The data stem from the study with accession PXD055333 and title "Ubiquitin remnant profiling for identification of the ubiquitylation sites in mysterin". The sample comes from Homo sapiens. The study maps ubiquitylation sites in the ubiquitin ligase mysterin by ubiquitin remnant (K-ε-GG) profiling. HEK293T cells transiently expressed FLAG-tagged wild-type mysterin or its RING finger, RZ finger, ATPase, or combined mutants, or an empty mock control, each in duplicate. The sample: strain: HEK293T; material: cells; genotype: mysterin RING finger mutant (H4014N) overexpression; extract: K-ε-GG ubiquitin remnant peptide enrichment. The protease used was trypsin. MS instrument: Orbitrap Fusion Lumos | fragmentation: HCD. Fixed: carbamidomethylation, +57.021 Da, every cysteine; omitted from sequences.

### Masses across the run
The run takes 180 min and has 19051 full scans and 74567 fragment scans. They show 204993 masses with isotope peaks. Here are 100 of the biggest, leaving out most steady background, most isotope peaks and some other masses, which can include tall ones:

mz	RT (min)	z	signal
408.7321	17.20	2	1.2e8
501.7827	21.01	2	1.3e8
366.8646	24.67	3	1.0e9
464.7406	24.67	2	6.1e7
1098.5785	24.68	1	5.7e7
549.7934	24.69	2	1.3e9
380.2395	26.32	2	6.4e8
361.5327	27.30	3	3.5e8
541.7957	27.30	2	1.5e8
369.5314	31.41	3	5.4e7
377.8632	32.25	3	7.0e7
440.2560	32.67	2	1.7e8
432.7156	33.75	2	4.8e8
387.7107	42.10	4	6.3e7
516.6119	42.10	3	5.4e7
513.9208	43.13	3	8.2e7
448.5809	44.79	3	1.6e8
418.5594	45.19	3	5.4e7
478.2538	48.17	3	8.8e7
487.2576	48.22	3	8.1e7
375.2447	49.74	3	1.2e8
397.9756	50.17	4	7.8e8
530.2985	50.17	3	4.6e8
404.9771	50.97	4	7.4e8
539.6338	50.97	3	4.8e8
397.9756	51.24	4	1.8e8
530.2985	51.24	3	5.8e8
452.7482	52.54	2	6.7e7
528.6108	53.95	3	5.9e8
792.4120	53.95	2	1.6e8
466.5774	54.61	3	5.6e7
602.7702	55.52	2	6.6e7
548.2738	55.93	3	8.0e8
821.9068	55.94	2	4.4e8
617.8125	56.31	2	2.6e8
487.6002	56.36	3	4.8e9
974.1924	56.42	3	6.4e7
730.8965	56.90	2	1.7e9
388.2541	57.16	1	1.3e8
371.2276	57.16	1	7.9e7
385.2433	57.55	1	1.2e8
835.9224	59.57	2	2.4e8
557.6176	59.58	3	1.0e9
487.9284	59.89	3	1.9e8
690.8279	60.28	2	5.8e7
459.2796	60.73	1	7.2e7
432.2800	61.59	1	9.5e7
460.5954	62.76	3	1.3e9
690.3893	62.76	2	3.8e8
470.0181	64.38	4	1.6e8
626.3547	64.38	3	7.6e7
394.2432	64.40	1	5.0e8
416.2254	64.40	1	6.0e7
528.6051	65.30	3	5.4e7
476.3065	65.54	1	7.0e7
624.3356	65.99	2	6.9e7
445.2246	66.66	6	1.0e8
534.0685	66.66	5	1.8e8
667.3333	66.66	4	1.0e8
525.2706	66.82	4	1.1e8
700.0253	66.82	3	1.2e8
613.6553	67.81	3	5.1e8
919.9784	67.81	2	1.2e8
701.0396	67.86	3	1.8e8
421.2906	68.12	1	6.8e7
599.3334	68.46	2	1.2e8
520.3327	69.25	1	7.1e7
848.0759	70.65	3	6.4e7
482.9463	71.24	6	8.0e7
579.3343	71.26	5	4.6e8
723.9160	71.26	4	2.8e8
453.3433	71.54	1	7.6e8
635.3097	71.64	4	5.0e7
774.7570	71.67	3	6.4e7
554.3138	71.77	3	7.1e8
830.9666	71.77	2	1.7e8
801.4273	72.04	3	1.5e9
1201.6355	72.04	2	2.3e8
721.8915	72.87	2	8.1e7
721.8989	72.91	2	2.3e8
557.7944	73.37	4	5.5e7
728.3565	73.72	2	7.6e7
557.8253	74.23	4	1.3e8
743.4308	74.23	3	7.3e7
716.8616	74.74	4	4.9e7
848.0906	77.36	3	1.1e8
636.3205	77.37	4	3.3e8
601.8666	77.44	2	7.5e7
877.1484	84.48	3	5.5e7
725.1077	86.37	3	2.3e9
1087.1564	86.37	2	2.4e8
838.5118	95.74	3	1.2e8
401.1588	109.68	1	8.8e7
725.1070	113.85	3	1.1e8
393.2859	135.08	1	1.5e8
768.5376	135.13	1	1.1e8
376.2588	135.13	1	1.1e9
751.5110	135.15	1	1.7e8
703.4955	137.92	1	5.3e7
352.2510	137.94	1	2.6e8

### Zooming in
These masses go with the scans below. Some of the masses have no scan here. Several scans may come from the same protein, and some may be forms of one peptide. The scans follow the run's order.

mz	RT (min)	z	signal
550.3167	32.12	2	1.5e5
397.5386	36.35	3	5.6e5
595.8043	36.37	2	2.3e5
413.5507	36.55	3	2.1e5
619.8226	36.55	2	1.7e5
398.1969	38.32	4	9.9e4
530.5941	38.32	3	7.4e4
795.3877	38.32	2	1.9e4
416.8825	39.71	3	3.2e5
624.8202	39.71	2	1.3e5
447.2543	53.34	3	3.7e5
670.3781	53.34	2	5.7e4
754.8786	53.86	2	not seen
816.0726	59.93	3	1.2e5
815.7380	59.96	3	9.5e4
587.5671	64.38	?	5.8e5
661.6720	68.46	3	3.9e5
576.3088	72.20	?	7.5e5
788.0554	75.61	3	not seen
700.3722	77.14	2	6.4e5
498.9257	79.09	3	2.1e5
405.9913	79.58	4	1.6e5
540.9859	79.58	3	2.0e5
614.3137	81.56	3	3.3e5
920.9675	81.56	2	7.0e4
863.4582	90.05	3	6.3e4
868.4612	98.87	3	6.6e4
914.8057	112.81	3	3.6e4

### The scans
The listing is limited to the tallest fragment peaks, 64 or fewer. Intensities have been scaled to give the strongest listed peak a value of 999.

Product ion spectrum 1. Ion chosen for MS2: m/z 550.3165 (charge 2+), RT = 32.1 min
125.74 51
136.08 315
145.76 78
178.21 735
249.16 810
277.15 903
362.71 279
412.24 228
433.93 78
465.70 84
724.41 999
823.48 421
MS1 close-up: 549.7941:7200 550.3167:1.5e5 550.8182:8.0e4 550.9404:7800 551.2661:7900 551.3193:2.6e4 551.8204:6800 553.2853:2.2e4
Possible identities: unidentified

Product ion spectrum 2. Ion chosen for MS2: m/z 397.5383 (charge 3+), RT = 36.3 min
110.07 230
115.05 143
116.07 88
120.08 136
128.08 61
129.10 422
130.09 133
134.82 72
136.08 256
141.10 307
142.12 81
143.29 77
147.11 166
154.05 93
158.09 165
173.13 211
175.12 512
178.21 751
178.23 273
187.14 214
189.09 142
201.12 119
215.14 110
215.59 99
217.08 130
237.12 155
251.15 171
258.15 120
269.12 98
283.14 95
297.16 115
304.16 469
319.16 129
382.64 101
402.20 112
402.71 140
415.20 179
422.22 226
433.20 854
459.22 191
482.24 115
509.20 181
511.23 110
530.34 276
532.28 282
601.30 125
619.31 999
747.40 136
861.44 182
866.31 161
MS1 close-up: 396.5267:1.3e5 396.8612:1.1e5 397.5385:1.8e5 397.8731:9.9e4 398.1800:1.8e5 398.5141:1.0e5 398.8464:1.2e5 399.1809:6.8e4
Possible identities:
  LSEK(gg)SVEER - 99%
From: Lamina-associated polypeptide 2, isoform alpha (TMPO, P42166)
Peak identities: 175.12 y1, 304.16 y2, 433.20 y3, 532.28 y4, 619.31 y5, 861.44 y6, 201.12 b2, 158.09 y1-17, 415.20 y3-18, 601.30 y5-18, 422.22 y6-18^2, 173.13 a2, 189.09 int. SE-28, 217.08 int. SE, 459.22 int. SEK(gg)

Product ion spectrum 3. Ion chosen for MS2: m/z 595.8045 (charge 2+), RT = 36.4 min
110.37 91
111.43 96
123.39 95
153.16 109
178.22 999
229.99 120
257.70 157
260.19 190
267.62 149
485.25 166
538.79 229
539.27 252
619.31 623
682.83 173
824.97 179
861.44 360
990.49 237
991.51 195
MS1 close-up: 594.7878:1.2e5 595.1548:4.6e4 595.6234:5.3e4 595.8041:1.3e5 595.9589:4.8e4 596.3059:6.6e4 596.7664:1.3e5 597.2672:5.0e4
Possible identities:
  LSEK(gg)SVEER - 99%
From: Lamina-associated polypeptide 2, isoform alpha (TMPO, P42166)
Peak identities: 619.31 y5, 861.44 y6, 990.49 y7, 539.27 y8^2

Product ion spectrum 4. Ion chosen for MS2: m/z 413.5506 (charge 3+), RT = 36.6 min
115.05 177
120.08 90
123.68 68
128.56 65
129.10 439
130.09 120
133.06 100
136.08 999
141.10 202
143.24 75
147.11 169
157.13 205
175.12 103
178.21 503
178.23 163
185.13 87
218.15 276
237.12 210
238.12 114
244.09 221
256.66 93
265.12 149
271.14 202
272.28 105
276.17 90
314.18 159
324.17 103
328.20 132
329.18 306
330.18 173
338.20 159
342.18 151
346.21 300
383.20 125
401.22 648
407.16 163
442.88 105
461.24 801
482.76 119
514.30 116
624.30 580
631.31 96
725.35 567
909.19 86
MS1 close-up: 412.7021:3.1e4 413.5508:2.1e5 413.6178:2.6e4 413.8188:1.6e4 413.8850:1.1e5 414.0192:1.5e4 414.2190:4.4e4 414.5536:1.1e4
Possible identities:
  SK(gg)ALTYDQAK - 99%
From: Replication factor C subunit 1 (RFC1, P35251)
Peak identities: 147.11 y1, 218.15 y2, 346.21 y3, 461.24 y4, 624.30 y5, 725.35 y6, 330.18 b2, 401.22 b3, 514.30 b4, 129.10 y1-18, 130.09 y1-17, 328.20 y3-18, 329.18 y3-17, 383.20 b3-18, 157.13 int. AL-28, 185.13 int. AL, 237.12 int. TY-28, 244.09 int. DQ, 265.12 int. TY, 314.18 int. K(gg)A, 136.08 Imm-Y

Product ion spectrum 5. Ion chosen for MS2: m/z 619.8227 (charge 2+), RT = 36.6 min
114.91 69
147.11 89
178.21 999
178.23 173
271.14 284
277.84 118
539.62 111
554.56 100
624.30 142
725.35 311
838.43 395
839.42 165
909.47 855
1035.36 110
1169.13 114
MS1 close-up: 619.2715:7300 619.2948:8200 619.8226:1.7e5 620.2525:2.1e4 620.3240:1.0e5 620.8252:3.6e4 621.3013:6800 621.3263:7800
Same neutral mass as scan 4, at another charge and at about the same time. Shared peaks include that scan's y1, y5 and y6.
Possible identities:
  SK(gg)ALTYDQAK - 99%
From: Replication factor C subunit 1 (RFC1, P35251)
Peak identities: 147.11 y1, 624.30 y5, 725.35 y6, 838.43 y7, 909.47 y8

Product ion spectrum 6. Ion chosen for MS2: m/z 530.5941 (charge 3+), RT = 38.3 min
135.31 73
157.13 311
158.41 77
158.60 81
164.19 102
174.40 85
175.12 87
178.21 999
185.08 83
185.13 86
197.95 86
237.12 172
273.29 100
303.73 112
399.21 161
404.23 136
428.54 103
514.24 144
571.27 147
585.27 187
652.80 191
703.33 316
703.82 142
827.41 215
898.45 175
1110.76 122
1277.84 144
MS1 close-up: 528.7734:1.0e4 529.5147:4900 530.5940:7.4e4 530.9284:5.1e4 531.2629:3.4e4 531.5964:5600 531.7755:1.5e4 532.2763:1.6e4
Possible identities:
  ALTYDQAK(gg)ADSHR - 99%
From: Replication factor C subunit 1 (RFC1, P35251)
Peak identities: 175.12 y1, 399.21 y3, 514.24 y4, 585.27 y5, 827.41 y6, 898.45 y7, 571.27 y9^2, 652.80 y10^2, 703.33 y11^2, 185.13 b2, 157.13 a2

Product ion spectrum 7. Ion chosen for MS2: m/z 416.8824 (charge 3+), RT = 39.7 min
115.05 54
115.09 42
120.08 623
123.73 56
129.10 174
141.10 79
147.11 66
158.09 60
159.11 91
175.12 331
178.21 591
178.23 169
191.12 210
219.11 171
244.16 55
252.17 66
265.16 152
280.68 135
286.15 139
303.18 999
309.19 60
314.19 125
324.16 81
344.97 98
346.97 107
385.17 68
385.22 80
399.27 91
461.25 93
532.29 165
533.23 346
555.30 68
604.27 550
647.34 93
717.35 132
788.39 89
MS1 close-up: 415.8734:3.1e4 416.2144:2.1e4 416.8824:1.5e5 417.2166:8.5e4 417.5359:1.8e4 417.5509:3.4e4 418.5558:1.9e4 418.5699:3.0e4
Possible identities:
  FAK(gg)AIADDQR - 99%
From: Ubiquitin conjugation factor E4 B (UBE4B, O95155)
Peak identities: 175.12 y1, 303.18 y2, 533.23 y4, 604.27 y5, 717.35 y6, 788.39 y7, 219.11 b2, 461.25 b3, 532.29 b4, 158.09 y1-17, 286.15 y2-17, 314.19 b5-18^2, 191.12 a2, 385.22 int. AK(gg)A, 120.08 Imm-F

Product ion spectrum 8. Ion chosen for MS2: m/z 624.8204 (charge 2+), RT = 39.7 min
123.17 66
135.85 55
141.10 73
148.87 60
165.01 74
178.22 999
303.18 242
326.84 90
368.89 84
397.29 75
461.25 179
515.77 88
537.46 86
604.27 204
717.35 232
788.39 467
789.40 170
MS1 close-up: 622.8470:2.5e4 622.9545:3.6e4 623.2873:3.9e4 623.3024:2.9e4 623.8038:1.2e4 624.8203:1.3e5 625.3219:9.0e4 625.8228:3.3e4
Same neutral mass as scan 7, at another charge and at about the same time. Recurring here: that scan's b3, y2, y5, y6 and y7.
Possible identities:
  FAK(gg)AIADDQR - 99%
From: Ubiquitin conjugation factor E4 B (UBE4B, O95155)
Peak identities: 303.18 y2, 604.27 y5, 717.35 y6, 788.39 y7, 515.77 y8^2, 461.25 b3

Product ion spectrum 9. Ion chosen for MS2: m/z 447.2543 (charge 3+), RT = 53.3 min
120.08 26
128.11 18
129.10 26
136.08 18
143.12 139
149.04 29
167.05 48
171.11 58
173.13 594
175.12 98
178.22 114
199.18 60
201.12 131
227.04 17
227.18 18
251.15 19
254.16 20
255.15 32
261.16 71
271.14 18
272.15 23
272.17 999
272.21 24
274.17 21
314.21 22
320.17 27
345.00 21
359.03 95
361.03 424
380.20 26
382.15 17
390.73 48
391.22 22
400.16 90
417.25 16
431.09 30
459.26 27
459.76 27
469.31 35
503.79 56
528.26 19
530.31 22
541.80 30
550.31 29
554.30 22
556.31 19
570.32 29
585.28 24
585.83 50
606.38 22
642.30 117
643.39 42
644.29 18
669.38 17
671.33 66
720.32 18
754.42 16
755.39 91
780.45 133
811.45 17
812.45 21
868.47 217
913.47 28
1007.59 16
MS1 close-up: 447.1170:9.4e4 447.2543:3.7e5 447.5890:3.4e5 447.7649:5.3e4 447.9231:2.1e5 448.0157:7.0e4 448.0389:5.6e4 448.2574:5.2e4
Possible identities:
  SLLIK(gg)HFDPR - 99%
From: Negative elongation factor C/D (NELFCD, Q8IXH7)
Peak identities: 175.12 y1, 272.17 y2, 671.33 y5, 913.47 y6, 570.32 y8^2, 201.12 b2, 314.21 b3, 254.16 y2-18, 255.15 y2-17, 173.13 a2, 199.18 int. LL-28, 227.18 int. LL, 380.20 int. K(gg)H, 400.16 int. HFD, 469.31 int. LIK(gg), 606.38 int. LIK(gg)H, 642.30 int. K(gg)HFD, 120.08 Imm-F

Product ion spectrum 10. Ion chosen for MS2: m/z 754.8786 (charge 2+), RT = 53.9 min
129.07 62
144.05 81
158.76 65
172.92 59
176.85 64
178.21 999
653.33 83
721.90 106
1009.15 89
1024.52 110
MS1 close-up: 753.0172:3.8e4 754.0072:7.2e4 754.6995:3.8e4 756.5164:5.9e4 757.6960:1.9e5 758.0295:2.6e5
Possible identities:
  GAQEVK(gg)ESPFFR - 90%
From: Beta-adrenergic receptor kinase 1 (GRK2, P25098)
Peak identities: 653.33 y5, 1024.52 y7, 129.07 b2

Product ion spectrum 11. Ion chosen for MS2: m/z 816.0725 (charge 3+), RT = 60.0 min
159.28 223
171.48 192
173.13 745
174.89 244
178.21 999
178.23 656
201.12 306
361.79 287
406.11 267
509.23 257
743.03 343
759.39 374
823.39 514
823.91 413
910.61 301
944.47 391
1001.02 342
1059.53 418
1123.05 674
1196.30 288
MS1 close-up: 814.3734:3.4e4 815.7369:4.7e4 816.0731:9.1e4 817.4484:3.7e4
Possible identities:
  TVEDLK(gg)NNESQWKDSPLATR at M+1 - 90%
From: Ubiquitin conjugation factor E4 B (UBE4B, O95155)
Peak identities: 823.39 y14^2, 944.47 y15^2, 1001.02 y16^2, 1123.05 y18^2, 201.12 b2, 173.13 a2

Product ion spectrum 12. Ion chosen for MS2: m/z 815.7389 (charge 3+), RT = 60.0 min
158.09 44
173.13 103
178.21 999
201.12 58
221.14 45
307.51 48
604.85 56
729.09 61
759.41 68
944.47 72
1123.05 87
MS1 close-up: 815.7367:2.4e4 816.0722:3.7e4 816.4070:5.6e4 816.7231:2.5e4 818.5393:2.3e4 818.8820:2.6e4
Possible identities:
  TVEDLK(gg)NNESQWKDSPLATR - 40%
  TVEDLKNNESQWK(gg)DSPLATR - 20%
The peaks do not settle the modification site.
From: Ubiquitin conjugation factor E4 B (UBE4B, O95155), if the peptide is right
Peak identities for the first candidate: 759.41 y7, 944.47 y15^2, 1123.05 y18^2, 201.12 b2, 158.09 y1-17, 173.13 a2

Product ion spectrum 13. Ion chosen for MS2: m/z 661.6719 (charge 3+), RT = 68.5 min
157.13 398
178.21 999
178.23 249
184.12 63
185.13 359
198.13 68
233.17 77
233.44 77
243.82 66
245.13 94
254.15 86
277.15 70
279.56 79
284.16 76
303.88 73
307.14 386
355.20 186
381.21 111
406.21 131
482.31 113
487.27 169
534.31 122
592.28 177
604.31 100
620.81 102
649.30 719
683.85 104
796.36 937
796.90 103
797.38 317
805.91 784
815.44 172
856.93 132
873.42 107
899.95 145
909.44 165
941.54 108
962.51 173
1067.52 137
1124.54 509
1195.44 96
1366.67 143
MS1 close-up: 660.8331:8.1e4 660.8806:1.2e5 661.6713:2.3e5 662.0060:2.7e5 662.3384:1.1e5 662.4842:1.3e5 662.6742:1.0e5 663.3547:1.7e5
Possible identities:
  LASTPFK(gg)GGTLFGGEVCK - 99%
From: Lamina-associated polypeptide 2, isoform alpha (TMPO, P42166)
Peak identities: 307.14 y2, 406.21 y3, 592.28 y5, 649.30 y6, 796.36 y7, 909.44 y8, 1067.52 y10, 1124.54 y11, 1366.67 y12, 683.85 y12^2, 805.91 y14^2, 899.95 y16^2, 185.13 b2, 796.90 y14-18^2, 797.38 y14-17^2, 254.15 b3-18, 355.20 b4-18, 157.13 a2, 245.13 int. PF

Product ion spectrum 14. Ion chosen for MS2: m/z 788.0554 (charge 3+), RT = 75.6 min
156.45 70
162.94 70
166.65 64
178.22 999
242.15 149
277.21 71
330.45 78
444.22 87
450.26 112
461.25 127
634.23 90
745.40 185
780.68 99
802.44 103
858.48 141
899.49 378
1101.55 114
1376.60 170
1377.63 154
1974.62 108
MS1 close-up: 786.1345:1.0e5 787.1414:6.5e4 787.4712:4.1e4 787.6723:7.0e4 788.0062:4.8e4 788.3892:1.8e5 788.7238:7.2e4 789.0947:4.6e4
Possible identities:
  GGK(gg)QFILQCDSDPELVQWK - 90%
From: Beta-adrenergic receptor kinase 1 (GRK2, P25098)
Peak identities: 461.25 y3, 802.44 y6, 899.49 y7, 450.26 y7^2, 1101.55 y9, 1376.60 y11, 745.40 b6, 858.48 b7, 444.22 y3-17, 242.15 int. LQ

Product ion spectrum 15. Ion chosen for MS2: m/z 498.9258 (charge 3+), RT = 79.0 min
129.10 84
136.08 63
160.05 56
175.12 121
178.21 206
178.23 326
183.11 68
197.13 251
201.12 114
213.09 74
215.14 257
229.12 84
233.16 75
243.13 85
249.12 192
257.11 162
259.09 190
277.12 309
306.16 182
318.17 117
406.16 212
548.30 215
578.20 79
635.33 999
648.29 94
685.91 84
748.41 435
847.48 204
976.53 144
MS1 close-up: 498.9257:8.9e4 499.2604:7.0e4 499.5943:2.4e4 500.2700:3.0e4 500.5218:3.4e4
Possible identities:
  ELFEEVISK(gg)MR - 99%
From: Ubiquitin conjugation factor E4 B (UBE4B, O95155)
Peak identities: 175.12 y1, 306.16 y2, 548.30 y3, 635.33 y4, 318.17 y4^2, 748.41 y5, 847.48 y6, 976.53 y7, 243.13 b2, 648.29 b5, 215.14 a2, 183.11 int. IS-18, 201.12 int. IS, 229.12 int. EV, 249.12 int. FE-28, 259.09 int. EE, 277.12 int. FE, 406.16 int. FEE

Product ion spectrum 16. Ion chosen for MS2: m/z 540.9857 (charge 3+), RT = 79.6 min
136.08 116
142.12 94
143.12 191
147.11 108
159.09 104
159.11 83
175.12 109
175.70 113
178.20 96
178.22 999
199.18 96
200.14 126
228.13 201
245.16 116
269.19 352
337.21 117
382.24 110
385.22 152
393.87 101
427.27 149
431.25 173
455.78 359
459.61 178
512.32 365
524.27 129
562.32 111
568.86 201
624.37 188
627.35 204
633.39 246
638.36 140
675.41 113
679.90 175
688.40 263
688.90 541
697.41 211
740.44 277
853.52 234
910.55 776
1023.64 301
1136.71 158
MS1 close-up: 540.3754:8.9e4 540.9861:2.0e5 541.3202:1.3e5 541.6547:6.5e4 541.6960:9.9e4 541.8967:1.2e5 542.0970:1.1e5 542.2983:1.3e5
Possible identities:
  GGIQELIGLIK(gg)HTK - 98%
From: Replication factor C subunit 1 (RFC1, P35251)
Peak identities: 147.11 y1, 385.22 y3, 627.35 y4, 740.44 y5, 853.52 y6, 427.27 y6^2, 910.55 y7, 455.78 y7^2, 1023.64 y8, 512.32 y8^2, 1136.71 y9, 568.86 y9^2, 633.39 y10^2, 697.41 y11^2, 228.13 b3, 624.37 y10-18^2, 688.40 y11-18^2, 688.90 y11-17^2, 200.14 a3

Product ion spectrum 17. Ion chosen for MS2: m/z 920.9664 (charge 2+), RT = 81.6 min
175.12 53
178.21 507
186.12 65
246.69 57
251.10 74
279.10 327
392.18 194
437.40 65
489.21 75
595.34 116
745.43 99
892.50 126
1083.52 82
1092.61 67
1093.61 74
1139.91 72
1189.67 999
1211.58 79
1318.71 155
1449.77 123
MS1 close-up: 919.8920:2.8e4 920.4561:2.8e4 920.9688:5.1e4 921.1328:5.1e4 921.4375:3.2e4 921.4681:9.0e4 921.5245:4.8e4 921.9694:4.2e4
Possible identities:
  DYIMEPSIFNTLK(gg)R - 99%
From: Negative elongation factor C/D (NELFCD, Q8IXH7)
Peak identities: 175.12 y1, 745.43 y5, 892.50 y6, 1092.61 y8, 1189.67 y9, 595.34 y9^2, 1318.71 y10, 279.10 b2, 392.18 b3, 251.10 a2, 1093.61 y8 13C

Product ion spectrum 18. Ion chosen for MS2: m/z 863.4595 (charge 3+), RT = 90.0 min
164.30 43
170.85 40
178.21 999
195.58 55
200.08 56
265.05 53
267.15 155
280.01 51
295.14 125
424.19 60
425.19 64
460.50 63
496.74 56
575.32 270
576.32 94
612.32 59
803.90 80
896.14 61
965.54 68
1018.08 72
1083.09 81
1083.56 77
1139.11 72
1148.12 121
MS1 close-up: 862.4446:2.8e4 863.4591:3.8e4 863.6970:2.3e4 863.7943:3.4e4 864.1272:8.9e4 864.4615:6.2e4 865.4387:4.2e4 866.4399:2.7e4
Possible identities:
  FFEMIENHPLSTK(gg)LLVPSLMK - 60%
From: Ubiquitin conjugation factor E4 B (UBE4B, O95155), if the peptide is right
Peak identities: 575.32 y5, 1083.09 y18^2, 295.14 b2, 424.19 b3, 1139.11 y19-17^2, 267.15 a2

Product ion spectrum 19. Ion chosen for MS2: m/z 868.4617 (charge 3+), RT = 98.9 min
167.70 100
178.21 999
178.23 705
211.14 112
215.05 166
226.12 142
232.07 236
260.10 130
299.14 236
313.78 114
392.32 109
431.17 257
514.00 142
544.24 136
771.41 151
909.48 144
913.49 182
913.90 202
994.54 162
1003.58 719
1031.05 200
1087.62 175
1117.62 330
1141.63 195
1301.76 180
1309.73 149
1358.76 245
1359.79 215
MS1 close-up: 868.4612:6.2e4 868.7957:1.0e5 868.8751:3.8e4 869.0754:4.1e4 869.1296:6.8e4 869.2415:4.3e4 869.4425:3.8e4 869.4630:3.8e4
Possible identities:
  ACQALGAMLSK(gg)GALNPADITVLFK - 90%
From: Negative elongation factor C/D (NELFCD, Q8IXH7)
Peak identities: 1003.58 y9, 1117.62 y10, 1301.76 y12, 1358.76 y13, 232.07 b2, 431.17 b4, 544.24 b5, 260.10 int. GAM

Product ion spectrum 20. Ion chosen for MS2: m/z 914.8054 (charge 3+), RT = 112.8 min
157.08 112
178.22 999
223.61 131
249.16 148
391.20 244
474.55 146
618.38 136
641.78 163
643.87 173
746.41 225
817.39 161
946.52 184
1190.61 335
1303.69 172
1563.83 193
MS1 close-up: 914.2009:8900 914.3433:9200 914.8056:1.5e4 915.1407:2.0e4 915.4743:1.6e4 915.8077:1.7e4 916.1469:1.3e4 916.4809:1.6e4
Possible identities:
  YINMLINDTTFLLDESLESLK(gg)R - 90%
From: Ubiquitin conjugation factor E4 B (UBE4B, O95155)
Peak identities: 746.41 y5, 946.52 y7, 1190.61 y9, 1303.69 y10, 1563.83 y12, 391.20 b3, 249.16 a2

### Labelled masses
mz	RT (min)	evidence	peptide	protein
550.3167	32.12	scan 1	unknown	-
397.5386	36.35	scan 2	LSEK(gg)SVEER	TMPO
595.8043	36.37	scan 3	LSEK(gg)SVEER	TMPO
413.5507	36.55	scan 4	SK(gg)ALTYDQAK	RFC1
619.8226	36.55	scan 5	SK(gg)ALTYDQAK	RFC1
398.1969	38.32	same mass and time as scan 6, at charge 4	ALTYDQAK(gg)ADSHR	RFC1
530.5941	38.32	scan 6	ALTYDQAK(gg)ADSHR	RFC1
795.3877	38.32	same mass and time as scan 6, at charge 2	ALTYDQAK(gg)ADSHR	RFC1
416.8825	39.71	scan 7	FAK(gg)AIADDQR	UBE4B
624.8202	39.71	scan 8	FAK(gg)AIADDQR	UBE4B
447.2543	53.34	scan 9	SLLIK(gg)HFDPR	NELFCD
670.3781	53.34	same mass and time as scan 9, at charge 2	SLLIK(gg)HFDPR	NELFCD
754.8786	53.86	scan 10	GAQEVK(gg)ESPFFR	GRK2
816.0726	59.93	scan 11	TVEDLK(gg)NNESQWKDSPLATR at M+1	UBE4B
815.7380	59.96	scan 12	TVEDLK(gg)NNESQWKDSPLATR (only a guess)	UBE4B, if the peptide is right
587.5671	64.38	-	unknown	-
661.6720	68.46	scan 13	LASTPFK(gg)GGTLFGGEVCK	TMPO
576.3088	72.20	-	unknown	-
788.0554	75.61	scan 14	GGK(gg)QFILQCDSDPELVQWK	GRK2
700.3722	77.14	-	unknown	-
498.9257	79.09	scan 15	ELFEEVISK(gg)MR	UBE4B
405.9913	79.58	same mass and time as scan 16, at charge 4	GGIQELIGLIK(gg)HTK	RFC1
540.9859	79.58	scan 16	GGIQELIGLIK(gg)HTK	RFC1
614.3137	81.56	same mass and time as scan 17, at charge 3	DYIMEPSIFNTLK(gg)R	NELFCD
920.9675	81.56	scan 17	DYIMEPSIFNTLK(gg)R	NELFCD
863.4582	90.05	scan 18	FFEMIENHPLSTK(gg)LLVPSLMK (uncertain)	UBE4B, if the peptide is right
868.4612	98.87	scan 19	ACQALGAMLSK(gg)GALNPADITVLFK	NELFCD
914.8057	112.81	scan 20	YINMLINDTTFLLDESLESLK(gg)R	UBE4B

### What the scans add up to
- Scans 2, 3 and 13: 2 peptides of Lamina-associated polypeptide 2, isoform alpha (TMPO, P42166). These scans cover residues 432-440 and 668-685 of its 694 residues.
- Scans 4, 5, 6 and 16: 3 peptides of Replication factor C subunit 1 (RFC1, P35251). These scans cover residues 732-745 and 825-839 of its 1148 residues.
- Scans 7, 8, 11, 15 and 20: 4 peptides of Ubiquitin conjugation factor E4 B (UBE4B, O95155). These scans cover residues 789-808, 1026-1047, 1167-1176 and 1181-1191 of its 1302 residues. Scans 12 and 18 may belong here too.
- Scans 9, 17 and 19: 3 peptides of Negative elongation factor C/D (NELFCD, Q8IXH7). These scans cover residues 55-68, 121-130 and 292-315 of its 590 residues.
- Scans 10 and 14: 2 peptides of Beta-adrenergic receptor kinase 1 (GRK2, P25098). These scans cover residues 443-454 and 626-644 of its 689 residues.